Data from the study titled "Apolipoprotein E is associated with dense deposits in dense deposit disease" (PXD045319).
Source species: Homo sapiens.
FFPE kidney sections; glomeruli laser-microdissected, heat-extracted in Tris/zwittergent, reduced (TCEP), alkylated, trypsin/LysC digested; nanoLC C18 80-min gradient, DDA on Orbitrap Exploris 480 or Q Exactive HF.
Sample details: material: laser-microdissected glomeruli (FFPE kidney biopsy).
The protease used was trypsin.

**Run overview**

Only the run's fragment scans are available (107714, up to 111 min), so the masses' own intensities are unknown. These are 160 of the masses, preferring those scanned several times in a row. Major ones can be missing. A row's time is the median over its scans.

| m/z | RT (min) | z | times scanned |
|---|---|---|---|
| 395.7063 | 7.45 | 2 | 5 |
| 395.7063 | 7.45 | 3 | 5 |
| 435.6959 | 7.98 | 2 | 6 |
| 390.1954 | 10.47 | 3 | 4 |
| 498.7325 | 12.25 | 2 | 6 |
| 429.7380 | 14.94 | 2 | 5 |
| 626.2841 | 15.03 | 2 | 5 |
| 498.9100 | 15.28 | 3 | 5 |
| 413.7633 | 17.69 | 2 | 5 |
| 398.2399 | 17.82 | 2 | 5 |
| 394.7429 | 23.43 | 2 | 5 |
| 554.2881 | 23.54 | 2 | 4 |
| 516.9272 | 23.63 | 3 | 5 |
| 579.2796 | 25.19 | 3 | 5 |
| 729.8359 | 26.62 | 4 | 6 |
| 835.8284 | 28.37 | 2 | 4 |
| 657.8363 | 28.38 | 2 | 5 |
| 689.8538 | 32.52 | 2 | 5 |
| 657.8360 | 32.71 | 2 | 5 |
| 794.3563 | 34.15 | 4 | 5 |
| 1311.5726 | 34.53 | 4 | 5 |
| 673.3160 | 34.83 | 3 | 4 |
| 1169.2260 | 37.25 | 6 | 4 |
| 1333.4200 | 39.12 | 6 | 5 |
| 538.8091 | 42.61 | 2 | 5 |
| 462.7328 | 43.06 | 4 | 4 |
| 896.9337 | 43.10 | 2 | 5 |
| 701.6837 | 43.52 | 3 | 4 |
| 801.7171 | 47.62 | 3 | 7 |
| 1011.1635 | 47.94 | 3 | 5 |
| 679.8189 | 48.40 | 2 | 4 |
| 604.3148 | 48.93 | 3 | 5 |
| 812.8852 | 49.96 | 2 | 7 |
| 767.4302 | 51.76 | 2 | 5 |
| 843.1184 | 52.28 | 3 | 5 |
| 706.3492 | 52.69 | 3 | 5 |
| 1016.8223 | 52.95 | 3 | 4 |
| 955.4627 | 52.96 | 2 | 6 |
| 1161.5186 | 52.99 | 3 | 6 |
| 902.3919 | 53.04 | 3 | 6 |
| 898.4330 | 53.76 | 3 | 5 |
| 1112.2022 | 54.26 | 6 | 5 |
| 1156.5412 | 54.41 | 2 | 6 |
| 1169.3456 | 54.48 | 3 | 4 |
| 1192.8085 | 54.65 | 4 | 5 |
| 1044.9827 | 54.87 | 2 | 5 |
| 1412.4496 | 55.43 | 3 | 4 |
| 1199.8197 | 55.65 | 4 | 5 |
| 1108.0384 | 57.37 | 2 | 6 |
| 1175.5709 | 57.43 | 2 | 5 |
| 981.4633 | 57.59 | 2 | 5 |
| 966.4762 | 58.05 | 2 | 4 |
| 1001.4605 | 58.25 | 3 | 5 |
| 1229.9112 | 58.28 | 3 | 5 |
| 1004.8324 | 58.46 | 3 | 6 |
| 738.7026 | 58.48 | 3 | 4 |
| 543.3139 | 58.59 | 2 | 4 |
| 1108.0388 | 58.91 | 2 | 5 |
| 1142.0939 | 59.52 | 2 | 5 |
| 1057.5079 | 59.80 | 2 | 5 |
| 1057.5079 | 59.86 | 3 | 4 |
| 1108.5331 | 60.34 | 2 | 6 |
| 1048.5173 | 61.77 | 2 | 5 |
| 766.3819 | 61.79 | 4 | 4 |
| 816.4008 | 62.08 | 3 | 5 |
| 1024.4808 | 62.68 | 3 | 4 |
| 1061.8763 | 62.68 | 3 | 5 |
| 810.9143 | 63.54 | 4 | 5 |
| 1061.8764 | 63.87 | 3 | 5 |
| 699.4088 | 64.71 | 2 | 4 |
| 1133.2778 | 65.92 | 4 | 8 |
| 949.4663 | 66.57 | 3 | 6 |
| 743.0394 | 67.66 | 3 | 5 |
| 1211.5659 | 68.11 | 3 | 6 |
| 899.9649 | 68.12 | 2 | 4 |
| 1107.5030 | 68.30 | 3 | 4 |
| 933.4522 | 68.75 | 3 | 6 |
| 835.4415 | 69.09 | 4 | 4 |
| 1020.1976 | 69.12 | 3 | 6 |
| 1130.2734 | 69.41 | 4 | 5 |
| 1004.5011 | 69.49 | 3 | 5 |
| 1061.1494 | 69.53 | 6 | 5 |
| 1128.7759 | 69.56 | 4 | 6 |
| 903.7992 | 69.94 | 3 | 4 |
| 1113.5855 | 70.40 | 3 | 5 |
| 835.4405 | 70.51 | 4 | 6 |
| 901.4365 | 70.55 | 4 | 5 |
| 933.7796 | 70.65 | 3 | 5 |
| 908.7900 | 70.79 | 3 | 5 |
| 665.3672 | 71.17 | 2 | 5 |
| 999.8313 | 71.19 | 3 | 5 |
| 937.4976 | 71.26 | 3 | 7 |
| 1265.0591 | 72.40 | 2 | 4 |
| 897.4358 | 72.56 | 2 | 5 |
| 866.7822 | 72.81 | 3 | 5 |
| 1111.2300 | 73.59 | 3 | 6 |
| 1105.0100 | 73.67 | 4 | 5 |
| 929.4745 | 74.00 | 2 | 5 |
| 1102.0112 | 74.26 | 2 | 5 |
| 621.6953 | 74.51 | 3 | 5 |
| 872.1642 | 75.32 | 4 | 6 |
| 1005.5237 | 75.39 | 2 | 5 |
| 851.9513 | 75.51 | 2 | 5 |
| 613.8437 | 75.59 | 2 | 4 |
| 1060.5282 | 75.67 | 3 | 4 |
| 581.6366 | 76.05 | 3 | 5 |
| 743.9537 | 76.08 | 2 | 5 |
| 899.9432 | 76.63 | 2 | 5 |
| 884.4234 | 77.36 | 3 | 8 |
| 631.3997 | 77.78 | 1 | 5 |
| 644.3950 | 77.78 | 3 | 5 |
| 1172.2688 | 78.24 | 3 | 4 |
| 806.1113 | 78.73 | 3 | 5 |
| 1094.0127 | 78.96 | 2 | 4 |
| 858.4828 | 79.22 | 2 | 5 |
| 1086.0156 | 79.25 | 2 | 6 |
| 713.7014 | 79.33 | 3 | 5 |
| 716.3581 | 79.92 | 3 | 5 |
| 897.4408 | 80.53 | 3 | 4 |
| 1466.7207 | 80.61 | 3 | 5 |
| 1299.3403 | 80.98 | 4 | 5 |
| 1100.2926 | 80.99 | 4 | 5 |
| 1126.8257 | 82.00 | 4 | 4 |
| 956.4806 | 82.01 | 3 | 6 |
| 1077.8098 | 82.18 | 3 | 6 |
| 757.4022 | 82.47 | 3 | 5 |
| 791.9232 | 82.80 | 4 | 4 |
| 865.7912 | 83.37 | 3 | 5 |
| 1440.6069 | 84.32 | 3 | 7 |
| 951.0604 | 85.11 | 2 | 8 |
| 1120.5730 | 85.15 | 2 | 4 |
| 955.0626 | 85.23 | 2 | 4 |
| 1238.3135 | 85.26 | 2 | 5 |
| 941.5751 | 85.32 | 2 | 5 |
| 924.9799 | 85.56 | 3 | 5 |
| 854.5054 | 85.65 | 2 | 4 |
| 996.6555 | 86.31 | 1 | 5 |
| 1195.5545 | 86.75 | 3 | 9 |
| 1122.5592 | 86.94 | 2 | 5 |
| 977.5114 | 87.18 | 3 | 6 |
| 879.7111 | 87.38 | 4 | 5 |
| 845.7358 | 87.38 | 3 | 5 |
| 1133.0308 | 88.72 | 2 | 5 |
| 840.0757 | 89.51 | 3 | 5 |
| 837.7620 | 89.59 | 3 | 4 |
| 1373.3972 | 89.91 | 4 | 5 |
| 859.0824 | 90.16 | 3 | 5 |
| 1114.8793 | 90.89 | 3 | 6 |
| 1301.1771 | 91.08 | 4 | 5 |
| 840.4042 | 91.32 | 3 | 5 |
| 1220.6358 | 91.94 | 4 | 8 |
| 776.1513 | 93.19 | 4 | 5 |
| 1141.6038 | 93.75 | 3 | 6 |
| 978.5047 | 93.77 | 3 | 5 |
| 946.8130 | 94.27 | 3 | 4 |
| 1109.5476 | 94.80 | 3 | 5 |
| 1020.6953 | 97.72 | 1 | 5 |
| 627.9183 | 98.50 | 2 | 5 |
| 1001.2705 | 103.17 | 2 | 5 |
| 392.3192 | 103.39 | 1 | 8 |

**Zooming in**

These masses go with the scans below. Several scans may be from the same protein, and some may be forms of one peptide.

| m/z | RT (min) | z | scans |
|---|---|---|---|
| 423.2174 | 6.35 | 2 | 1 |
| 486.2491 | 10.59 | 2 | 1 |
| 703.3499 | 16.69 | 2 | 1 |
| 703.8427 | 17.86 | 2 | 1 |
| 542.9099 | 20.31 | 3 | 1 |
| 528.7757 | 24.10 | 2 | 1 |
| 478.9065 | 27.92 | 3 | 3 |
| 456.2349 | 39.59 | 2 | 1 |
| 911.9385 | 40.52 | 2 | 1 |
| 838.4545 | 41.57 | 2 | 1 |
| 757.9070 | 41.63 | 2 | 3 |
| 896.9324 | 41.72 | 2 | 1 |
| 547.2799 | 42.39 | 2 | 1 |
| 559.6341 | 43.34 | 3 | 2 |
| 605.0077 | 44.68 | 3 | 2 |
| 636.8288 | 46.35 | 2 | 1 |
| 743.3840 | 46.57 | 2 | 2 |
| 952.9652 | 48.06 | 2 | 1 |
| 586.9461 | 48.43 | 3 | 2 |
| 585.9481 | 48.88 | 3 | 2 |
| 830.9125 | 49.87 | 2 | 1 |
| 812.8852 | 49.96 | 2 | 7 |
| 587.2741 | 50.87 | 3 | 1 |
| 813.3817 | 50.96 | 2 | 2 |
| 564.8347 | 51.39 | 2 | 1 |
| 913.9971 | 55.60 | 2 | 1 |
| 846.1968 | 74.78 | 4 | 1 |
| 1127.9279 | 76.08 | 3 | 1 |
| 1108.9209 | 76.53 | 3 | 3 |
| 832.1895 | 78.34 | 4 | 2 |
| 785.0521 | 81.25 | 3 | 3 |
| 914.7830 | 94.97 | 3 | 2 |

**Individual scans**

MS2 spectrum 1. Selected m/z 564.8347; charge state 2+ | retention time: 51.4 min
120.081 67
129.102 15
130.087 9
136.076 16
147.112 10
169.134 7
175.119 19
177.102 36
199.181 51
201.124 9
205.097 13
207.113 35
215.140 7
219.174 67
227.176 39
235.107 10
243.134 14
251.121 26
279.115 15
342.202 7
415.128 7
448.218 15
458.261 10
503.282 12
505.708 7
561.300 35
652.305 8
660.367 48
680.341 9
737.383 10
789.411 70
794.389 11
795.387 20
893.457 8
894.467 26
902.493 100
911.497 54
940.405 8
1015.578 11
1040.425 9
Annotated peaks:
- y1 +R, 175.119
- y4 +SGE, 448.218
- y5 +I, 561.300
- y6 +V, 660.367
- y7 +E, 789.411
- y8 +L, 902.493
- y9 +L, 1015.578
- b2 +LL, 227.176
- a2, 199.181
- internal IS, 201.124
- internal LE-CO, 215.140
- internal LE, 243.134
- internal LEV, 342.202
Sequences that fit:
1) LLLEVISGER, 0.99
Protein: Alpha-actinin-4 (ACTN4, O43707) (or a close relative)

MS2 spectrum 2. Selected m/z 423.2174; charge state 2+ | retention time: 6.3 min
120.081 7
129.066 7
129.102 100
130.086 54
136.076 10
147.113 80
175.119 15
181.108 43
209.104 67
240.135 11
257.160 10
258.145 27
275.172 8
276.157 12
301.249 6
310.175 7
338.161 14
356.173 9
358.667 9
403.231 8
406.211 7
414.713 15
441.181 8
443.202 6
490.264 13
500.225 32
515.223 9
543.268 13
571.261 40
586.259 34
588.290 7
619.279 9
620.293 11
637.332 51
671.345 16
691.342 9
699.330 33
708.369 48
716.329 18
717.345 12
Annotated peaks:
- y1 +K, 147.113
- y2 +Q, 275.172
- y4 +GA, 403.231
- y5 +S, 490.264
- y6 +F, 637.332
- y7 +A, 708.369
- b2 +HA, 209.104
- b3 +F, 356.173
- b4 +S, 443.202
- b5 +G, 500.225
- b6 +A, 571.261
- y1-H2O, 129.102
- y1-NH3, 130.086
- y2-H2O, 257.160
- y2-NH3, 258.145
- y7-NH3, 691.342
- b3-H2O, 338.161
- a2, 181.108
- a6, 543.268
- internal GA, 129.066
- imm(F), 120.081
Sequences that fit:
1) HAFSGAQK, 0.99
Protein: Alpha-actinin-4 (ACTN4, O43707) (or a close relative)

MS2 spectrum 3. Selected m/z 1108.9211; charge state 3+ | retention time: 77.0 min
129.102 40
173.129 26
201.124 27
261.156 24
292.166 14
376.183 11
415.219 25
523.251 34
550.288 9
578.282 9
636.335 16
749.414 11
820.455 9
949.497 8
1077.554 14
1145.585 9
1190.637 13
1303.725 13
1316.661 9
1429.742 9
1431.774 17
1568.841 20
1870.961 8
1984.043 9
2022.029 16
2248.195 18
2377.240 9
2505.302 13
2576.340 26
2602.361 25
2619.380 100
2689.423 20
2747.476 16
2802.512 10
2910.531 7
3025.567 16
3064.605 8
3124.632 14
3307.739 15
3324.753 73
Annotated peaks:
- y2 +NK, 261.156
- y3 +D, 376.183
- y4 +F, 523.251
- y5 +I, 636.335
- y6 +L, 749.414
- y7 +A, 820.455
- y8 +E, 949.497
- y9 +Q, 1077.554
- y10 +I, 1190.637
- y11 +L, 1303.725
- y12 +Q, 1431.774
- y13 +H, 1568.841
- y22, 2619.380
- y23 +K, 2747.476
- y24 +Y, 2910.531
- y25 +D, 3025.567
- y26 +V, 3124.632
- b2 +SI, 201.124
- b4 +VD, 415.219
- b5 +Y, 578.282
- b10, 1145.585
- b17, 2022.029
- b19 +LI, 2248.195
- b21 +QE, 2505.302
- b22 +A, 2576.340
- b23 +L, 2689.423
- b24 +I, 2802.512
- b26 +FD, 3064.605
- y1-H2O, 129.102
- y22-NH3, 2602.361
- a2, 173.129
- a5, 550.288
- prec, 3324.753
- internal YK, 292.166
Sequences that fit:
1) SIVDYKPNLDLLEQQHQLIQEALIFDNK, 0.99
Protein: Alpha-actinin-4 (ACTN4, O43707)

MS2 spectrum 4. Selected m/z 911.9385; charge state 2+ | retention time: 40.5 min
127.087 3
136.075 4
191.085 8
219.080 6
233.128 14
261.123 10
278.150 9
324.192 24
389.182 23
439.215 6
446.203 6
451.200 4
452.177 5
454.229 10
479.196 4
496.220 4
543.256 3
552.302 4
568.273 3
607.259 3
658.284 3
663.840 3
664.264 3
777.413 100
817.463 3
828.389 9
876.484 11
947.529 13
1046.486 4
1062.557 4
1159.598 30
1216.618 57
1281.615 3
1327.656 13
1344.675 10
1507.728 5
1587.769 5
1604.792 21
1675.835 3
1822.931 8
Annotated peaks: no assignments
Sequences that fit: no reliable match

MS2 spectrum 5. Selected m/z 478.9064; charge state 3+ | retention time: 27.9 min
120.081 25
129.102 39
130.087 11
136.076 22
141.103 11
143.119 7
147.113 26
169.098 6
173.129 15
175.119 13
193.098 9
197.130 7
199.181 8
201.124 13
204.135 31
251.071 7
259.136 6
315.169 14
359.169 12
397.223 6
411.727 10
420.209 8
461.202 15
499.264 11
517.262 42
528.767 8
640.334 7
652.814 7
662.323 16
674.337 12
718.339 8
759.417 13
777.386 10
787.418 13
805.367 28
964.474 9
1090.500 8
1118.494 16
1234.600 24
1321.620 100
Annotated peaks:
- y1 +K, 147.113
- y2 +G, 204.135
- y4 +SE, 420.209
- y5 +P, 517.262
- y5++, 259.136
- y11, 1234.600
- y12 +S, 1321.620
- b2 +IS, 201.124
- b6, 640.334
- b7 +F, 787.418
- y1-H2O, 129.102
- y1-NH3, 130.087
- y3-H2O, 315.169
- a2, 173.129
- a7, 759.417
- internal PA-CO, 141.103
- internal PA, 169.098
- internal SN[Deamidated]R, 359.169
- imm(F), 120.081
Sequences that fit:
1) ISN[Deamidated]RPAFMPSEGK, 0.85
Protein: Alpha-actinin-4 (ACTN4, O43707) (or a close relative)

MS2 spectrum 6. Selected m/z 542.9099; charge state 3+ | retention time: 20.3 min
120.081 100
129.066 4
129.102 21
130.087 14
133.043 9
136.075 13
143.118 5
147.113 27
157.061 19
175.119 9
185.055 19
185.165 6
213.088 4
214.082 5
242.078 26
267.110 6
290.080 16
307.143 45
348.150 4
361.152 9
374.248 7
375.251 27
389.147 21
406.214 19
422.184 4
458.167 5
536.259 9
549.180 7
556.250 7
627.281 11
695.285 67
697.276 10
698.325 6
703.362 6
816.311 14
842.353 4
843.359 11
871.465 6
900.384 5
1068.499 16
Annotated peaks:
- y1 +R, 175.119
- y4 +HQ[Deamidated]D, 556.250
- y5 +A, 627.281
- y6 +A, 698.325
- y7++ +L, 406.214
- b2 +HE, 267.110
- b7, 816.311
- imm(F), 120.081
Sequences that fit:
1) HEAFESDLAAHQ[Deamidated]DR, 0.80
Protein: Alpha-actinin-4 (ACTN4, O43707) (or a close relative), if the peptide is right

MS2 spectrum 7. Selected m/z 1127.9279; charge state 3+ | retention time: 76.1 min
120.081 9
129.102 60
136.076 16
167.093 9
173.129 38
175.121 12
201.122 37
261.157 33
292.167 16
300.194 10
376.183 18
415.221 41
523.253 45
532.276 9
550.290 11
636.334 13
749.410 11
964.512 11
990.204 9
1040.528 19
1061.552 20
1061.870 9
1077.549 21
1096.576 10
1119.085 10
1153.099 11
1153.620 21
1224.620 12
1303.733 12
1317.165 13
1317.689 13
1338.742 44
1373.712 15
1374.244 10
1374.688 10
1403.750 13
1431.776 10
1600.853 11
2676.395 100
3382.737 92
Compared with scan 3, this peptide measures about 57.02 Da heavier. The peaks in common include that scan's y2, y3, y4, y5, y6, y9, y11 and y12. Shifted by that mass: that scan's y22 to 2676.395.
Annotated peaks:
- y2 +NK, 261.157
- y3 +D, 376.183
- y4 +F, 523.253
- y5 +I, 636.334
- y6 +L, 749.410
- y9 +QEA, 1077.549
- y11 +LI, 1303.733
- y12 +Q, 1431.776
- y18++, 1119.085
- y22, 2676.395
- b2 +SI, 201.122
- b3 +V, 300.194
- b4 +D, 415.221
- b18++, 1096.576
- b19++ +I, 1153.099
- b22++ +QEA, 1317.165
- b23++ +L, 1373.712
- y1-H2O, 129.102
- y20-NH3++, 1224.620
- a2, 173.129
- internal YK, 292.167
- imm(F), 120.081
- imm(Y), 136.076
Sequences that fit:
1) SIVDYKPNLDLLEQQH[Carbamidomethyl]QLIQEALIFDNK, 0.60
2) SIVDYKPNLDLLE[Carbamidomethyl]QQHQLIQEALIFDNK, 0.05
Localization is not certain.
Protein: Alpha-actinin-4 (ACTN4, O43707), if the peptide is right

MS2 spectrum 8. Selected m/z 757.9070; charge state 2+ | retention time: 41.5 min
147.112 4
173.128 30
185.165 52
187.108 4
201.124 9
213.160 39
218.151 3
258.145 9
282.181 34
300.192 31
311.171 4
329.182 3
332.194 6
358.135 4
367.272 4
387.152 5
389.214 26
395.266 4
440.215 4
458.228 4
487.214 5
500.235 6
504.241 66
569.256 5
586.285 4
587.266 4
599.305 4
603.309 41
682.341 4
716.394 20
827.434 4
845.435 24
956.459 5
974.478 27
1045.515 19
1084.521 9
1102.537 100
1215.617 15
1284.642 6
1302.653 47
Annotated peaks:
- y1 +K, 147.112
- y2 +A, 218.151
- y3 +N, 332.194
- y4 +G, 389.214
- y5 +D, 504.241
- y6 +V, 603.309
- y7 +I, 716.394
- y8 +E, 845.435
- y9 +E, 974.478
- y10 +A, 1045.515
- y11 +G, 1102.537
- y12 +I, 1215.617
- y13 +S, 1302.653
- b2 +LV, 213.160
- b3 +S, 300.192
- y2-NH3, 201.124
- y5-NH3, 487.214
- y6-NH3, 586.285
- y9-H2O, 956.459
- y11-H2O, 1084.521
- y12-H2O++, 599.305
- y13-H2O, 1284.642
- b3-H2O, 282.181
- b4-H2O, 395.266
- a2, 185.165
- internal VS, 187.108
- internal SIG, 258.145
- internal SIGA, 329.182
- internal DGNA, 358.135
- internal GAEE, 387.152
Sequences that fit:
1) LVSIGAEEIVDGNAK, 0.99
Protein: Alpha-actinin-4 (ACTN4, O43707)

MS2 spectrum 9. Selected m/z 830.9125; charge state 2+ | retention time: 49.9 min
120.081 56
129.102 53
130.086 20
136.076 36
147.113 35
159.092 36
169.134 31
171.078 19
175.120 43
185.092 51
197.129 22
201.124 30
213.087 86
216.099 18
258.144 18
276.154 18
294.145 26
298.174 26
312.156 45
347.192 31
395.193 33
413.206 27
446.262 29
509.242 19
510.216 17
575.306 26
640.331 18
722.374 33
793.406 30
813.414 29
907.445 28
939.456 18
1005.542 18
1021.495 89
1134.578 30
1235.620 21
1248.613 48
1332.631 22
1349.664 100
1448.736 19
Annotated peaks:
- y1 +K, 147.113
- y2 +E, 276.154
- y3 +A, 347.192
- y4 +V, 446.262
- y5 +E, 575.306
- y6 +F, 722.374
- y7 +A, 793.406
- y8 +N, 907.445
- y9 +N, 1021.495
- y10 +L, 1134.578
- y11 +N, 1248.613
- y12 +T, 1349.664
- y13 +V, 1448.736
- b2 +DP, 213.087
- b3 +V, 312.156
- b4 +T, 413.206
- b6 +NL, 640.331
- b9 +NNA, 939.456
- y1-H2O, 129.102
- y1-NH3, 130.086
- y2-H2O, 258.144
- y12-NH3, 1332.631
- b3-H2O, 294.145
- b4-H2O, 395.193
- b5-H2O, 509.242
- b5-NH3, 510.216
- a2, 185.092
- internal PV-CO, 169.134
- internal PV, 197.129
- internal VT, 201.124
- internal TN, 216.099
- internal PVT, 298.174
- imm(F), 120.081
Sequences that fit:
1) DPVTNLNNAFEVAEK, 0.99
Protein: Alpha-actinin-4 (ACTN4, O43707)

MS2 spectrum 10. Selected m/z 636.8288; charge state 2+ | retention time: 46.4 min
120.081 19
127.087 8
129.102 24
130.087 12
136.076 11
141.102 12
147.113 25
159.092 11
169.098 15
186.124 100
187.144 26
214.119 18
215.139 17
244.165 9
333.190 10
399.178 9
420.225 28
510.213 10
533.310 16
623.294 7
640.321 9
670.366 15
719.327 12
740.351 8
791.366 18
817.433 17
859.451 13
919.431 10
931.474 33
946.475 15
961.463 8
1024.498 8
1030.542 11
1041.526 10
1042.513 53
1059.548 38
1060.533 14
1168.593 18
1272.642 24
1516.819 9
Annotated peaks:
- y1 +K, 147.113
- y2 +W, 333.190
- y3 +S, 420.225
- y4 +I, 533.310
- y5 +H, 670.366
- y6 +F, 817.433
- y7 +N, 931.474
- y8 +Q, 1059.548
- b2 +NV, 214.119
- b6, 740.351
- y1-H2O, 129.102
- y1-NH3, 130.087
- y8-H2O, 1041.526
- y8-NH3, 1042.513
- a2, 186.124
- prec, 1272.642
- internal NFH, 399.178
- imm(F), 120.081
- imm(W), 159.092
Sequences that fit:
1) NVQNFHISWK, 0.99
Protein: Alpha-actinin-4 (ACTN4, O43707)

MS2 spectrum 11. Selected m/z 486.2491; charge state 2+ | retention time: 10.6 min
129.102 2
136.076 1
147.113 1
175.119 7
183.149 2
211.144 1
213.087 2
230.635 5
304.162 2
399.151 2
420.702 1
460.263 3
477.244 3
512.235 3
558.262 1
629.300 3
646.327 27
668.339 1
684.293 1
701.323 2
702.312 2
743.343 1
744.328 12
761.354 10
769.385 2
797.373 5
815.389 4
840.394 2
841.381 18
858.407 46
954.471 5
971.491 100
Annotated peaks:
- y1 +R, 175.119
- y2 +E, 304.162
- y3 +R, 460.263
- y5 +AD, 646.327
- y6 +D, 761.354
- y7 +P, 858.407
- b2 +LP, 211.144
- b5 +DAD, 512.235
- b6 +R, 668.339
- b7 +E, 797.373
- y4-NH3, 558.262
- y5-NH3, 629.300
- y6-H2O, 743.343
- y6-NH3, 744.328
- y7-H2O, 840.394
- y7-NH3, 841.381
- y7-H2O++, 420.702
- a2, 183.149
- a7, 769.385
- prec-H2O++, 477.244
- prec, 971.491
- internal PD, 213.087
- internal PDAD, 399.151
- internal PDADRE, 684.293
Sequences that fit:
1) LPDADRER, 0.99
Protein: Alpha-actinin-4 (ACTN4, O43707)

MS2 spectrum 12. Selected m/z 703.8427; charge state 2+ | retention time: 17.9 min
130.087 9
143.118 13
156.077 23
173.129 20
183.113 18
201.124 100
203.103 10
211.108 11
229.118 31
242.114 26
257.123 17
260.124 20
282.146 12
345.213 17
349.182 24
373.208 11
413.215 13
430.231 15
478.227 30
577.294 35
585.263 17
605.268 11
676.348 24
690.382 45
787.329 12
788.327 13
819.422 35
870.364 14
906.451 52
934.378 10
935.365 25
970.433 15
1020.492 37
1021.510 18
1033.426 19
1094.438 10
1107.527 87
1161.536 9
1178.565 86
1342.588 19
Annotated peaks:
- y3 +SSR, 349.182
- y4 +Q[Deamidated], 478.227
- y5 +V, 577.294
- y6 +L, 690.382
- y7 +E, 819.422
- y8 +S, 906.451
- y9 +N, 1020.492
- y10 +S, 1107.527
- y11 +A, 1178.565
- b2 +EV, 229.118
- y11-NH3, 1161.536
- b2-H2O, 211.108
- b3-H2O, 282.146
- a2, 201.124
Sequences that fit:
1) EVASNSELVQ[Deamidated]SSR, 0.99
Protein: Keratin, type I cytoskeletal 16 (KRT16, P08779) (or a close relative), a common contaminant

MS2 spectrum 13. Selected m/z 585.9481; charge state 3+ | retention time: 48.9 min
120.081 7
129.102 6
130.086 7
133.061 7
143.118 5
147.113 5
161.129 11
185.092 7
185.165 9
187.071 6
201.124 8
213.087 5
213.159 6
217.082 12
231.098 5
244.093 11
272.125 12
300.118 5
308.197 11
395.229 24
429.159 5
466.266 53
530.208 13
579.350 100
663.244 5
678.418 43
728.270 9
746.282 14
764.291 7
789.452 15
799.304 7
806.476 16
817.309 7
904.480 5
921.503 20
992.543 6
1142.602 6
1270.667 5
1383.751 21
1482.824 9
Annotated peaks: no assignments
Sequences that fit: unidentified

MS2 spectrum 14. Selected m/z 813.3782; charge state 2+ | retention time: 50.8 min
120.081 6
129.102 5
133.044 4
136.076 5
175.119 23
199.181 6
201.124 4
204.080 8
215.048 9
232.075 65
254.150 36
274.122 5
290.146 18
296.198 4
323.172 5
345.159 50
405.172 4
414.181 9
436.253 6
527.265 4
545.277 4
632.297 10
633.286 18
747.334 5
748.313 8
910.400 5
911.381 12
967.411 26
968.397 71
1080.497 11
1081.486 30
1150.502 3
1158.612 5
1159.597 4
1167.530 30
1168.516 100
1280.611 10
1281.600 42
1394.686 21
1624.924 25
Annotated peaks:
- y1 +R, 175.119
- y2 +D, 290.146
- y3 +N[Deamidated], 405.172
- y5 +VE, 633.286
- y6 +D, 748.313
- y7 +Y, 911.381
- y8 +G, 968.397
- y9 +L, 1081.486
- y10 +S, 1168.516
- y11 +I, 1281.600
- y12 +L, 1394.686
- b2 +AC[Carbamidomethyl], 232.075
- b3 +L, 345.159
- b5 +IS, 545.277
- y10-H2O, 1150.502
- y11-H2O++, 632.297
- b5-H2O, 527.265
- a2, 204.080
- internal IS, 201.124
- internal C[Carbamidomethyl]L, 274.122
- imm(C(cam)), 133.044
- imm(Y), 136.076
Sequences that fit:
1) AC[Carbamidomethyl]LISLGYDVEN[Deamidated]DR, 0.99
Protein: Alpha-actinin-4 (ACTN4, O43707)

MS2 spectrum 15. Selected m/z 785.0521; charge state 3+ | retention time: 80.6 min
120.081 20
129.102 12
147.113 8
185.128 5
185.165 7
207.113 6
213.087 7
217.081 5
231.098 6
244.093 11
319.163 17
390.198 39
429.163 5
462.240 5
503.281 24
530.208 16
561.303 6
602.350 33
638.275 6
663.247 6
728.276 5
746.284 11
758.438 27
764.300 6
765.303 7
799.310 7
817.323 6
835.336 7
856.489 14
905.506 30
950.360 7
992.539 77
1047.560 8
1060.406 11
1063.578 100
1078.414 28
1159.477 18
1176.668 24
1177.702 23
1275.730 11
Annotated peaks:
- y1 +K, 147.113
- y3 +GD, 319.163
- y4 +A, 390.198
- y5 +L, 503.281
- y6 +V, 602.350
- y7 +K[Formyl], 758.438
- y8 +F, 905.506
- y9 +S, 992.539
- y10 +A, 1063.578
- y11 +I, 1176.668
- y12 +V, 1275.730
- b2 +ET, 231.098
- b6, 663.247
- b7 +T, 764.300
- b8 +A, 835.336
- b9 +D, 950.360
- b10 +Q, 1078.414
- y1-H2O, 129.102
- b2-H2O, 213.087
- b4-H2O, 429.163
- b5-H2O, 530.208
- b7-H2O, 746.284
- b8-H2O, 817.323
- b10-H2O, 1060.406
- b11-H2O, 1159.477
- internal IA, 185.128
- internal TD, 217.081
- internal DQ, 244.093
- imm(F), 120.081
Sequences that fit:
1) ETTDTDTADQVIASFK[Formyl]VLAGDK, 0.90
Protein: Alpha-actinin-4 (ACTN4, O43707)

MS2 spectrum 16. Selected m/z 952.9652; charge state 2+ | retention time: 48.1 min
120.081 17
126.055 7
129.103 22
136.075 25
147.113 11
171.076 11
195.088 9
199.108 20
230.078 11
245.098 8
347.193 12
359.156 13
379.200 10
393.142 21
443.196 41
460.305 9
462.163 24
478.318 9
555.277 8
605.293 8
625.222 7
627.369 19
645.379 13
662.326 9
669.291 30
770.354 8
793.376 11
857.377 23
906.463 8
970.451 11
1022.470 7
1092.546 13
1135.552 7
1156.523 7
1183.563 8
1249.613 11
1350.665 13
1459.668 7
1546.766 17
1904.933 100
Annotated peaks:
- y1 +K, 147.113
- y3 +AE, 347.193
- y9, 1022.470
- y10 +L, 1135.552
- y11 +N, 1249.613
- y12 +T, 1350.665
- y14 +PV, 1546.766
- b3 +KDD, 359.156
- b5 +PV, 555.277
- b7 +TN, 770.354
- b11, 1183.563
- b13 +FE, 1459.668
- y1-H2O, 129.103
- prec, 1904.933
- imm(F), 120.081
Sequences that fit:
1) KDDPVTNLN[Deamidated]NAFEVAEK, 0.50
2) KDDPVTNLNN[Deamidated]AFEVAEK, 0.45
Localization is not certain.
Protein: Alpha-actinin-4 (ACTN4, O43707)

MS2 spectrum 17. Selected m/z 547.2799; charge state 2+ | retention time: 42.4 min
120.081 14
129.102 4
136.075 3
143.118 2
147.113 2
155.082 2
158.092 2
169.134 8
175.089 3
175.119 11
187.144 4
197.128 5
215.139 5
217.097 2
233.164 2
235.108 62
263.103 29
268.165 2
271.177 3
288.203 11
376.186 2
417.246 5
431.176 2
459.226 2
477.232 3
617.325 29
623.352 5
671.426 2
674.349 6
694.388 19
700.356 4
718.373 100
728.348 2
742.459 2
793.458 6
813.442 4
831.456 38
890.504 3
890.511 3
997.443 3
Annotated peaks:
- y1 +R, 175.119
- y2 +L, 288.203
- y3 +E, 417.246
- y5 +AE, 617.325
- y6 +T, 718.373
- y7 +I, 831.456
- b2 +N[Deamidated]F, 263.103
- b3 +I, 376.186
- b4 +T, 477.232
- y1-NH3, 158.092
- y2-NH3, 271.177
- y6-H2O, 700.356
- y7-H2O, 813.442
- b4-H2O, 459.226
- a2, 235.108
- internal IT-CO, 187.144
- internal IT-H2O, 197.128
- internal IT, 215.139
- internal TAEE, 431.176
- imm(F), 120.081
Sequences that fit:
1) N[Deamidated]FITAEELR, 0.98
Protein: Alpha-actinin-4 (ACTN4, O43707)

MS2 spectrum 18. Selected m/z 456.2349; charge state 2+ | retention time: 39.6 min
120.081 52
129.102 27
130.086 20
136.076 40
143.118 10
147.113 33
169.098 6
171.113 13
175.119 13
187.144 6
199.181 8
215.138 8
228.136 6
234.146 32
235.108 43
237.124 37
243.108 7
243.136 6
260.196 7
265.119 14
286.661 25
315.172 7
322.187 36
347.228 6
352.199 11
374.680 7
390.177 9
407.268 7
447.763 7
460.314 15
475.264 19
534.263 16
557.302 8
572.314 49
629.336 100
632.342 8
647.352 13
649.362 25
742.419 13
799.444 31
Annotated peaks:
- y1 +R, 175.119
- y2 +F, 322.187
- y4 +PD, 534.263
- y5 +L, 647.352
- b2 +TY, 265.119
- y5-H2O, 629.336
- y5-H2O++, 315.172
- a2, 237.124
- imm(F), 120.081
- imm(Y), 136.076
Sequences that fit:
1) TYLPDFR, 0.85
2) DFNQFIK, 0.05
The evidence is split between these peptides.
Protein: GDP-L-fucose synthase (GFUS, Q13630)

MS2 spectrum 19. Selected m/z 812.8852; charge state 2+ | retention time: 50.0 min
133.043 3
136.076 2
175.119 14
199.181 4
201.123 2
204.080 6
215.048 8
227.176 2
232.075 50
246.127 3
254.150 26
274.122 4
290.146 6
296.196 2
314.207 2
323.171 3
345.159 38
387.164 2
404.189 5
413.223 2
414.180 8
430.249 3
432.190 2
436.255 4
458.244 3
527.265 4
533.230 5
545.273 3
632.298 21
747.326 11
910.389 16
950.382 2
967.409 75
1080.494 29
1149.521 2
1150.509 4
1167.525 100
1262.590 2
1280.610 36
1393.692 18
Compared with scan 14, this peptide measures about 0.99 Da lighter. Shared peaks include that scan's b2, b3, b5, y1 and y2. Shifted by that mass: that scan's y3 to 404.189, y5 to 632.298, y6 to 747.326, y7 to 910.389, y8 to 967.409.
Annotated peaks:
- y1 +R, 175.119
- y2 +D, 290.146
- y3 +N, 404.189
- y4 +E, 533.230
- y5 +V, 632.298
- y6 +D, 747.326
- y7 +Y, 910.389
- y8 +G, 967.409
- y9 +L, 1080.494
- y10 +S, 1167.525
- y11 +I, 1280.610
- y12 +L, 1393.692
- b2 +AC[Carbamidomethyl], 232.075
- b3 +L, 345.159
- b4 +I, 458.244
- b5 +S, 545.273
- y3-NH3, 387.164
- y8-NH3, 950.382
- y10-H2O, 1149.521
- y10-NH3, 1150.509
- y11-H2O, 1262.590
- b5-H2O, 527.265
- a2, 204.080
- a4, 430.249
- internal LI-CO, 199.181
- internal IS, 201.123
- internal LI, 227.176
- internal C[Carbamidomethyl]L-CO, 246.127
- internal C[Carbamidomethyl]L, 274.122
- internal LIS-H2O, 296.196
- internal LIS, 314.207
- imm(C(cam)), 133.043
- imm(Y), 136.076
Sequences that fit:
1) AC[Carbamidomethyl]LISLGYDVENDR, 0.99
Protein: Alpha-actinin-4 (ACTN4, O43707)

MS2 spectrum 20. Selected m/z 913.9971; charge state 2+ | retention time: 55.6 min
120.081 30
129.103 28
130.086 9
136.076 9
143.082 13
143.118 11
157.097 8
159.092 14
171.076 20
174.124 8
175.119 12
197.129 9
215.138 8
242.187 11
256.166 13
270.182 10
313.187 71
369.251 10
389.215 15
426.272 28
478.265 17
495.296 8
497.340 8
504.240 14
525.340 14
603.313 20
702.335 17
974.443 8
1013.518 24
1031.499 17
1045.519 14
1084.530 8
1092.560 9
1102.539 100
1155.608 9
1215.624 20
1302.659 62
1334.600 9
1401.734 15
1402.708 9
Relative to scan 8, this peptide measures about 312.18 Da heavier. Recurring here: scan 8's y4, y5, y6, y10, y11, y12 and y13. Shifted by that mass: scan 8's b2 to 525.340 (b5 here).
Annotated peaks:
- y4, 389.215
- y5 +D, 504.240
- y6 +V, 603.313
- y10, 1045.519
- y11 +G, 1102.539
- y12 +I, 1215.624
- y13 +S, 1302.659
- y14 +V, 1401.734
- b2 +GV, 157.097
- b3 +K[Formyl], 313.187
- b4 +L, 426.272
- b5 +V, 525.340
- y1-NH3, 130.086
- y11-H2O, 1084.530
- a2, 129.103
- internal K[Formyl]L-CO, 242.187
- internal VK[Formyl], 256.166
- internal K[Formyl]L, 270.182
- internal VK[Formyl]L, 369.251
Sequences that fit:
1) GVK[Formyl]LVSIGAEEIVDGNAK, 0.90
Protein: Alpha-actinin-4 (ACTN4, O43707)

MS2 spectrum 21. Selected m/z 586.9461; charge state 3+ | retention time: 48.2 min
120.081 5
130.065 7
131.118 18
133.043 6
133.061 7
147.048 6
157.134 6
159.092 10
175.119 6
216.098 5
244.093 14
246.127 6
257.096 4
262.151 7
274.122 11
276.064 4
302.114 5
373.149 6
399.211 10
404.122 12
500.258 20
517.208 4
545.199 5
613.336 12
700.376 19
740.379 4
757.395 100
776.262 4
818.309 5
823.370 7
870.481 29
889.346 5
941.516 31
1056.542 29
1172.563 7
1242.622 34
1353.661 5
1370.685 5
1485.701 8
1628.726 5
Annotated peaks:
- y1 +R, 175.119
- y2 +S, 262.151
- y3 +H, 399.211
- y4 +T, 500.258
- y5 +L, 613.336
- y6 +S, 700.376
- y7 +G, 757.395
- y8 +L, 870.481
- y9 +A, 941.516
- y10 +D, 1056.542
- y11 +W, 1242.622
- y12 +Q, 1370.685
- y13 +D, 1485.701
- y14++ +C[Carbamidomethyl], 823.370
- b2 +IC[Carbamidomethyl], 274.122
- b4 +DQ, 517.208
- b6 +WD, 818.309
- b7 +A, 889.346
- y12-NH3, 1353.661
- y14-NH3, 1628.726
- a2, 246.127
- internal DQ-CO, 216.098
- internal DQ, 244.093
- internal C[Carbamidomethyl]D, 276.064
- internal WD, 302.114
- internal WDA, 373.149
- internal C[Carbamidomethyl]DQ, 404.122
- internal DQWD, 545.199
- imm(C(cam)), 133.043
- imm(W), 159.092
Sequences that fit:
1) IC[Carbamidomethyl]DQWDALGSLTHSR, 0.99
Protein: Alpha-actinin-4 (ACTN4, O43707)

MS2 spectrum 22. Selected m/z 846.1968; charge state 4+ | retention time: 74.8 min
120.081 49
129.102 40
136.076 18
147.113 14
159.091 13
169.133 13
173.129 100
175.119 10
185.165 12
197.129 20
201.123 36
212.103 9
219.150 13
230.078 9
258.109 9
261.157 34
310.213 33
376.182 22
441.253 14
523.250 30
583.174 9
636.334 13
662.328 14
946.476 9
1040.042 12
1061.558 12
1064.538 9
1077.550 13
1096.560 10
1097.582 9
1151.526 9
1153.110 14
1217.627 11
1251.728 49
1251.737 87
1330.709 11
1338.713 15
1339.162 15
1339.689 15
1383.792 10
Annotated peaks:
- y1 +K, 147.113
- y2 +N, 261.157
- y3 +D, 376.182
- y4 +F, 523.250
- y5 +I, 636.334
- y9, 1077.550
- y22++, 1338.713
- b2 +SI, 201.123
- b17++, 1040.042
- b18++ +L, 1096.560
- b19++ +I, 1153.110
- y1-H2O, 129.102
- a2, 173.129
- internal PN, 212.103
- internal DN, 230.078
- internal EQ, 258.109
- imm(F), 120.081
- imm(Y), 136.076
Sequences that fit:
1) SIVDYKPNLDLLEQQH[Carbamidomethyl]QLIQEALIFDNK, 0.25
2) SIVDYK[Carbamidomethyl]PNLDLLEQQHQLIQEALIFDNK, 0.05
Localization is not certain.
Protein: Alpha-actinin-4 (ACTN4, O43707), if the peptide is right

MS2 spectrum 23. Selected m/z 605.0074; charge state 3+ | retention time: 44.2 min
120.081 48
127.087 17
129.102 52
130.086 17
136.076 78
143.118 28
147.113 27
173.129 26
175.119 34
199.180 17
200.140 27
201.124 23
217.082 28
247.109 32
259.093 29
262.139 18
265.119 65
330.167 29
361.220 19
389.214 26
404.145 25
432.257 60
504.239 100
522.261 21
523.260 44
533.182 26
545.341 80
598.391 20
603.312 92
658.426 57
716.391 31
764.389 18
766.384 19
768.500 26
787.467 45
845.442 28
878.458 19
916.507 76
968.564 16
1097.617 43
Annotated peaks:
- y1 +K, 147.113
- y4 +GNA, 389.214
- y5 +D, 504.239
- y6 +V, 603.312
- y7 +I, 716.391
- y8 +E, 845.442
- y10++ +AE, 523.260
- b6, 598.391
- b8 +IG, 768.500
- b10 +AE, 968.564
- b11 +E, 1097.617
- y1-NH3, 130.086
- y2-H2O, 200.140
- y2-NH3, 201.124
- a2, 129.102
Sequences that fit:
1) GVK[Methyl]LVSIGAEEIVDGNAK, 0.35
Protein: Alpha-actinin-4 (ACTN4, O43707), if the peptide is right

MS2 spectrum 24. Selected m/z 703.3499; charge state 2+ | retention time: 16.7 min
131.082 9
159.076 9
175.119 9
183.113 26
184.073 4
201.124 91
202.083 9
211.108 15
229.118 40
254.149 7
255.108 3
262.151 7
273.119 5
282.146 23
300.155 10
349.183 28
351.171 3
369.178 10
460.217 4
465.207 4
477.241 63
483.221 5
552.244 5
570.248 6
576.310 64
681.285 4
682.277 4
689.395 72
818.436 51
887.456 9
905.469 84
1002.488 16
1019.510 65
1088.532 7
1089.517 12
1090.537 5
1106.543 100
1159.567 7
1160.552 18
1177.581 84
Relative to scan 12, the neutral mass is about 0.99 Da lighter. Shared peaks include that scan's b2 and y3. Shifted by that mass: scan 12's y4 to 477.241, y5 to 576.310, y6 to 689.395, y7 to 818.436, y8 to 905.469.
Annotated peaks:
- y1 +R, 175.119
- y2 +S, 262.151
- y3 +S, 349.183
- y4 +Q, 477.241
- y5 +V, 576.310
- y6 +L, 689.395
- y7 +E, 818.436
- y8 +S, 905.469
- y9 +N, 1019.510
- y10 +S, 1106.543
- y11 +A, 1177.581
- b2 +EV, 229.118
- b3 +A, 300.155
- y4-NH3, 460.217
- y8-H2O, 887.456
- y9-NH3, 1002.488
- y10-H2O, 1088.532
- y10-NH3, 1089.517
- y11-H2O, 1159.567
- y11-NH3, 1160.552
- b2-H2O, 211.108
- b3-H2O, 282.146
- b4-H2O, 369.178
- b5-H2O, 483.221
- b6-H2O, 570.248
- a2, 201.124
- internal AS-CO, 131.082
- internal AS, 159.076
- internal SN-H2O, 184.073
- internal SN, 202.083
- internal ASN-H2O, 255.108
- internal ASN, 273.119
Sequences that fit:
1) EVASNSELVQSSR, 0.99
Protein: Keratin, type I cytoskeletal 16 (KRT16, P08779) (or a close relative), a common contaminant

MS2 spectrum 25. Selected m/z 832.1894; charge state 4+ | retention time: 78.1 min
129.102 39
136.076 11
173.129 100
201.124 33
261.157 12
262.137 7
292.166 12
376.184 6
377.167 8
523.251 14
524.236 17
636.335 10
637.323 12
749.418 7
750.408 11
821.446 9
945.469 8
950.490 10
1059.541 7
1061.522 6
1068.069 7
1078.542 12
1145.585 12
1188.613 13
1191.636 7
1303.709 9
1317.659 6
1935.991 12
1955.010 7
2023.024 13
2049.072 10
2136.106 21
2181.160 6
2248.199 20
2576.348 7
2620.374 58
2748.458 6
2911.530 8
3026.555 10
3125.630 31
Against scan 3, this peptide measures about 0.99 Da heavier. Recurring here: scan 3's b2, b10, b19 and b22. Moved by the same mass: scan 3's y2 to 262.137, y3 to 377.167, y4 to 524.236, y5 to 637.323, y6 to 750.408.
Annotated peaks:
- y2 +N[Deamidated]K, 262.137
- y3 +D, 377.167
- y4 +F, 524.236
- y5 +I, 637.323
- y6 +L, 750.408
- y7 +A, 821.446
- y8 +E, 950.490
- y9 +Q, 1078.542
- y10 +I, 1191.636
- y16, 1955.010
- y18 +LL, 2181.160
- y22, 2620.374
- y23 +K, 2748.458
- y24 +Y, 2911.530
- y25 +D, 3026.555
- y26 +V, 3125.630
- b2 +SI, 201.124
- b10, 1145.585
- b18++, 1068.069
- b19 +I, 2248.199
- b22 +QEA, 2576.348
- y1-H2O, 129.102
- y9-NH3, 1061.522
- b18-NH3++, 1059.541
- a2, 173.129
- internal YK, 292.166
- imm(Y), 136.076
Sequences that fit:
1) SIVDYKPNLDLLEQQHQLIQEALIFDN[Deamidated]K, 0.50
Protein: Alpha-actinin-4 (ACTN4, O43707), if the peptide is right

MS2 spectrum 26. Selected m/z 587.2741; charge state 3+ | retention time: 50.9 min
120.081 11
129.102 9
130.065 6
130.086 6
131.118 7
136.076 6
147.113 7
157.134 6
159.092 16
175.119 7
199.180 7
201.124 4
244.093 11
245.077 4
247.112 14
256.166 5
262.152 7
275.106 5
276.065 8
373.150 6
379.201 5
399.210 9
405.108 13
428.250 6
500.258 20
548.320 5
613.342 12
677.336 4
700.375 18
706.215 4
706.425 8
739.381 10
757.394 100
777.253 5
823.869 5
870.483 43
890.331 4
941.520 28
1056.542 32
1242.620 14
Relative to scan 21, this peptide measures about 0.98 Da heavier. Recurring here: that scan's y4, y5, y6, y7, y8, y9, y10 and y11. Moved by the same mass, divided by the ion's charge: scan 21's b7 to 890.331, y14++ to 823.869.
Annotated peaks:
- y1 +R, 175.119
- y2 +S, 262.152
- y3 +H, 399.210
- y4 +T, 500.258
- y5 +L, 613.342
- y6 +S, 700.375
- y7 +G, 757.394
- y7++, 379.201
- y8 +L, 870.483
- y9 +A, 941.520
- y10 +D, 1056.542
- y11 +W, 1242.620
- y14++ +C[Carbamidomethyl]DQ[Deamidated], 823.869
- b7, 890.331
- y7-H2O, 739.381
- y12-H2O++, 677.336
- internal SL, 201.124
- internal DQ[Deamidated], 245.077
- internal C[Carbamidomethyl]D, 276.065
- internal WDA, 373.150
- internal C[Carbamidomethyl]DQ[Deamidated], 405.108
- imm(W), 159.092
Sequences that fit:
1) IC[Carbamidomethyl]DQ[Deamidated]WDALGSLTHSR, 0.85
Protein: Alpha-actinin-4 (ACTN4, O43707)

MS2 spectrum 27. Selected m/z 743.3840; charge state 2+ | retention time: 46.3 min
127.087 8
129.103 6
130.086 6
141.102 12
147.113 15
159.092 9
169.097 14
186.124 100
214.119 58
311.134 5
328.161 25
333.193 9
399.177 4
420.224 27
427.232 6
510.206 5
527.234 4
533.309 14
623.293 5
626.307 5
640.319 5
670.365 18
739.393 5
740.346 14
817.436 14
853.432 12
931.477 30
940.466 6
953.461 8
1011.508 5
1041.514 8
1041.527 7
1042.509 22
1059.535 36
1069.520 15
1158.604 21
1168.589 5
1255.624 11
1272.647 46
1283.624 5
Compared with scan 10, the neutral mass is about 213.11 Da heavier. The peaks in common include that scan's y1, y2, y3, y4, y5, y6, y7 and y8. Moved by the same mass: scan 10's b6 to 953.461 (b8 here).
Annotated peaks:
- y1 +K, 147.113
- y2 +W, 333.193
- y3 +S, 420.224
- y4 +I, 533.309
- y5 +H, 670.365
- y6 +F, 817.436
- y7 +N, 931.477
- y8 +Q, 1059.535
- y9 +V, 1158.604
- y10 +N, 1272.647
- b2 +NV, 214.119
- b3 +N, 328.161
- b4 +V, 427.232
- b8, 953.461
- y1-H2O, 129.103
- y1-NH3, 130.086
- y8-H2O, 1041.527
- y8-NH3, 1042.509
- y10-NH3, 1255.624
- b3-NH3, 311.134
- a2, 186.124
- internal NFH, 399.177
- internal QNFH, 527.234
- imm(W), 159.092
Sequences that fit:
1) NVNVQNFHISWK, 0.99
Protein: Alpha-actinin-4 (ACTN4, O43707)

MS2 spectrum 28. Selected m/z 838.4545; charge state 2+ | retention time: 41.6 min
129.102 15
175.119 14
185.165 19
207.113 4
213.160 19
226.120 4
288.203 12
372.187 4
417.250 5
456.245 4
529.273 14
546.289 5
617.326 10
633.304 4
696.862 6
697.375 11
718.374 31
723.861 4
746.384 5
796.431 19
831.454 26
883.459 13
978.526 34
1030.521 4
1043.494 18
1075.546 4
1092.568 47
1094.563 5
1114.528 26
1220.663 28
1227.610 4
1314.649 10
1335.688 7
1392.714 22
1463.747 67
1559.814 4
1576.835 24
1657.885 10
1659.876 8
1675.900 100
Relative to scan 17, this peptide measures about 582.35 Da heavier. Shared peaks include that scan's y1, y2, y3, y5, y6 and y7.
Annotated peaks:
- y1 +R, 175.119
- y2 +L, 288.203
- y3 +E, 417.250
- y4 +E, 546.289
- y5 +A, 617.326
- y6 +T, 718.374
- y7 +I, 831.454
- y8 +F, 978.526
- y9 +N, 1092.568
- y10 +K, 1220.663
- y11 +D, 1335.688
- y12 +G, 1392.714
- y12++, 696.862
- y13 +A, 1463.747
- y14 +L, 1576.835
- b2 +VL, 213.160
- b5 +AGD, 456.245
- y9-NH3, 1075.546
- y13-NH3++, 723.861
- y14-NH3, 1559.814
- a2, 185.165
- prec, 1675.900
- internal AGDK, 372.187
Sequences that fit:
1) VLAGDKNFITAEELR, 0.99
Protein: Alpha-actinin-4 (ACTN4, O43707)
Probable co-eluting peptide: SFQSLAC[Carbamidomethyl]SPGLPAADR (2+), giving y5 529.273, y8 796.431, y9 883.459, y10 1043.494, y11 1114.528, y12 1227.610, y13 1314.649

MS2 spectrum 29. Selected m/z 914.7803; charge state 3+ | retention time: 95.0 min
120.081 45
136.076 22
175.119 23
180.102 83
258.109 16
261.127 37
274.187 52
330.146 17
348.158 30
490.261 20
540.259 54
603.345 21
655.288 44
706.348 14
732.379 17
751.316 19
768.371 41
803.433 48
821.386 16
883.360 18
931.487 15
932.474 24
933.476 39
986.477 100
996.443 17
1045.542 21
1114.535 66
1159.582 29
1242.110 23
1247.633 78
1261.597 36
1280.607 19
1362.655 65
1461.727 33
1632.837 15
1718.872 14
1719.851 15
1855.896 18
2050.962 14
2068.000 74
Annotated peaks:
- y1 +R, 175.119
- y4 +FMS, 540.259
- y5 +D, 655.288
- y6 +I, 768.371
- y8 +AF, 986.477
- y9 +Q, 1114.535
- y10 +F, 1261.597
- y11 +T, 1362.655
- y12 +V, 1461.727
- y15 +SGL, 1718.872
- y18 +PN[Deamidated]H, 2068.000
- b2 +IM[Oxidation], 261.127
- b3 +S, 348.158
- y18-NH3, 2050.962
- b3-H2O, 330.146
- imm(F), 120.081
Sequences that fit:
1) IM[Oxidation]SLVDPN[Deamidated]HSGLVTFQAFIDFMSR, 0.85
Protein: Alpha-actinin-4 (ACTN4, O43707)

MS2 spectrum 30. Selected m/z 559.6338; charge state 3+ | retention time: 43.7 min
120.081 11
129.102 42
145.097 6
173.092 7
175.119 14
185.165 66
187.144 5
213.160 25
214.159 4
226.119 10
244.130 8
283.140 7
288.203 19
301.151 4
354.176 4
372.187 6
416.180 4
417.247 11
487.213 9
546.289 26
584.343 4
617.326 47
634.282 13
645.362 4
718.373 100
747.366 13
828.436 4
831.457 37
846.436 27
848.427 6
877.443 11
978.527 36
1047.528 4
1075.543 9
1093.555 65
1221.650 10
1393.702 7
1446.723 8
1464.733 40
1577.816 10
Against scan 28, the neutral mass is about 0.99 Da heavier. Recurring here: scan 28's y1, y2, y3, y4, y5, y6, y7 and y8. Shifted by that mass: scan 28's y9 to 1093.555, y10 to 1221.650, y12 to 1393.702, y13 to 1464.733, y14 to 1577.816.
Annotated peaks:
- y1 +R, 175.119
- y2 +L, 288.203
- y3 +E, 417.247
- y4 +E, 546.289
- y5 +A, 617.326
- y6 +T, 718.373
- y7 +I, 831.457
- y8 +F, 978.527
- y9 +N[Deamidated], 1093.555
- y10 +K, 1221.650
- y12 +GD, 1393.702
- y13 +A, 1464.733
- y14 +L, 1577.816
- b2 +VL, 213.160
- b6, 584.343
- b8 +N[Deamidated]F, 846.436
- y9-H2O, 1075.543
- y13-H2O, 1446.723
- a2, 185.165
- internal TA-CO, 145.097
- internal TA, 173.092
- internal DK, 244.130
- internal GDK, 301.151
- internal AGDK, 372.187
- internal GDKN[Deamidated], 416.180
- imm(F), 120.081
Sequences that fit:
1) VLAGDKN[Deamidated]FITAEELR, 0.98
Protein: Alpha-actinin-4 (ACTN4, O43707)

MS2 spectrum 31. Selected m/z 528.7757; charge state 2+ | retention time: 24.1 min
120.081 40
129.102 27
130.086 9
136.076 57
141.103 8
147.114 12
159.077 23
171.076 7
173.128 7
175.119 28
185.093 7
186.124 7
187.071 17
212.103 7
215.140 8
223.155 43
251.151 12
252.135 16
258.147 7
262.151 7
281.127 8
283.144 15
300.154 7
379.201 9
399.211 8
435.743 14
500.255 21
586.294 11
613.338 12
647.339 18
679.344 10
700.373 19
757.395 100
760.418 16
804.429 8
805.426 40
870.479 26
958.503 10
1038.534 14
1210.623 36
Compared with scan 21, the neutral mass is about 702.28 Da lighter. The peaks in common include that scan's y1, y2, y3, y4, y5, y6, y7 and y8. Moved by the same mass: scan 21's b7 to 187.071 (b2 here).
Annotated peaks:
- y1 +R, 175.119
- y2 +S, 262.151
- y3 +H, 399.211
- y4 +T, 500.255
- y5 +L, 613.338
- y6 +S, 700.373
- y7 +G, 757.395
- y7++, 379.201
- y8 +L, 870.479
- y8++, 435.743
- b2 +DA, 187.071
- b3 +L, 300.154
- a2, 159.077
- internal LGS, 258.147
Sequences that fit:
1) DALGSLTHSR, 0.99
Protein: Alpha-actinin-4 (ACTN4, O43707)

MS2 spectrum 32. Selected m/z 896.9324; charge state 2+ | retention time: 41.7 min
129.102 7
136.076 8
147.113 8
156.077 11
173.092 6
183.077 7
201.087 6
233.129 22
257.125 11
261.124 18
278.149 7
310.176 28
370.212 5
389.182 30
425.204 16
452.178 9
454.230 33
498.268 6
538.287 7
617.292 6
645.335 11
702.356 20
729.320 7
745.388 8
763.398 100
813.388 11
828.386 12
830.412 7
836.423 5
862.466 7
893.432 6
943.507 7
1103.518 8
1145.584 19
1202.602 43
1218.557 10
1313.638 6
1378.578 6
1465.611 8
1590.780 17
Annotated peaks:
- y1 +K, 147.113
- y2 +Y, 310.176
- y3 +D, 425.204
- y4 +L, 538.287
- y7 +PGA, 763.398
- y8 +V, 862.466
- y11 +PDA, 1145.584
- y12 +G, 1202.602
- y15 +PYQ, 1590.780
- y1-H2O, 129.102
- y7-H2O, 745.388
- y13-NH3, 1313.638
- internal PY-CO, 233.129
- internal PY, 261.124
- internal PYQ, 389.182
- internal PGALD, 454.230
- internal PGALDY, 617.292
- imm(Y), 136.076
Sequences that fit:
1) MAPYQGPDAVPGALDYK, 0.99
Protein: Alpha-actinin-4 (ACTN4, O43707)

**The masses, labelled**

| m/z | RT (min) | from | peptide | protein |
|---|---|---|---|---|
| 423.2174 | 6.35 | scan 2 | HAFSGAQK | ACTN4 (or a close relative) |
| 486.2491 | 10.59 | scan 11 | LPDADRER | ACTN4 |
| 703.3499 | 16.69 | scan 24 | EVASNSELVQSSR | KRT16 (or a close relative), a contaminant |
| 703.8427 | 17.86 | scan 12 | EVASNSELVQ[Deamidated]SSR | KRT16 (or a close relative), a contaminant |
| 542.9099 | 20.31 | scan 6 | HEAFESDLAAHQ[Deamidated]DR (uncertain) | ACTN4 (or a close relative), if the peptide is right |
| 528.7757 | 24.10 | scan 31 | DALGSLTHSR | ACTN4 |
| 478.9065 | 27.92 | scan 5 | ISN[Deamidated]RPAFMPSEGK | ACTN4 (or a close relative) |
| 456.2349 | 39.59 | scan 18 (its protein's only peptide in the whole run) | TYLPDFR | GFUS (rests on one peptide) |
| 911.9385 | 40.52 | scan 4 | unlabelled | - |
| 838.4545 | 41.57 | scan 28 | VLAGDKNFITAEELR | ACTN4 |
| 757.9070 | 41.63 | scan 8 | LVSIGAEEIVDGNAK | ACTN4 |
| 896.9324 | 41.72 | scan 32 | MAPYQGPDAVPGALDYK | ACTN4 |
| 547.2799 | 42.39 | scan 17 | N[Deamidated]FITAEELR | ACTN4 |
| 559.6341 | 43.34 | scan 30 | VLAGDKN[Deamidated]FITAEELR | ACTN4 |
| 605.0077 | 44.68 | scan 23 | GVK[Methyl]LVSIGAEEIVDGNAK (only a guess) | ACTN4, if the peptide is right |
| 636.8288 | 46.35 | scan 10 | NVQNFHISWK | ACTN4 |
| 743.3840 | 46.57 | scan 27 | NVNVQNFHISWK | ACTN4 |
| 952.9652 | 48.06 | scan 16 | KDDPVTNLN[Deamidated]NAFEVAEK (site uncertain) | ACTN4 |
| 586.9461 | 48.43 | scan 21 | IC[Carbamidomethyl]DQWDALGSLTHSR | ACTN4 |
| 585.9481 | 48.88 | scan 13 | unlabelled | - |
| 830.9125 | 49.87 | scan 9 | DPVTNLNNAFEVAEK | ACTN4 |
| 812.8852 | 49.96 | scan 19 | AC[Carbamidomethyl]LISLGYDVENDR | ACTN4 |
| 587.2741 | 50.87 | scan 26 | IC[Carbamidomethyl]DQ[Deamidated]WDALGSLTHSR | ACTN4 |
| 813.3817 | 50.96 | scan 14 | AC[Carbamidomethyl]LISLGYDVEN[Deamidated]DR | ACTN4 |
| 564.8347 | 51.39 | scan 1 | LLLEVISGER | ACTN4 (or a close relative) |
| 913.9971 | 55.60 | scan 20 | GVK[Formyl]LVSIGAEEIVDGNAK | ACTN4 |
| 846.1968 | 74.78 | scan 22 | SIVDYKPNLDLLEQQH[Carbamidomethyl]QLIQEALIFDNK (only a guess) | ACTN4, if the peptide is right |
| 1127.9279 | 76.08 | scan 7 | SIVDYKPNLDLLEQQH[Carbamidomethyl]QLIQEALIFDNK (uncertain) | ACTN4, if the peptide is right |
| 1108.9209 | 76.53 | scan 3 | SIVDYKPNLDLLEQQHQLIQEALIFDNK | ACTN4 |
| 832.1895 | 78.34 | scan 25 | SIVDYKPNLDLLEQQHQLIQEALIFDN[Deamidated]K (uncertain) | ACTN4, if the peptide is right |
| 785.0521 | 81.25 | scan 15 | ETTDTDTADQVIASFK[Formyl]VLAGDK | ACTN4 |
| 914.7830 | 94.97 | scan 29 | IM[Oxidation]SLVDPN[Deamidated]HSGLVTFQAFIDFMSR | ACTN4 |

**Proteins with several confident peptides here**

- Scans 1, 2, 3, 5, 8, 9, 10, 11, 14, 15, 16, 17, 19, 20, 21, 26, 27, 28, 29, 30, 31 and 32: 19 peptides of Alpha-actinin-4 (ACTN4, O43707). These scans cover residues 86-95, 123-140, 182-193, 217-233, 266-273, 366-378, 498-512, 577-584, 696-723, 792-805, 814-868 and 883-899 of its 911 residues. 3 of the peptides could also come from a close relative. Scans 6, 7, 22, 23 and 25 may belong here too.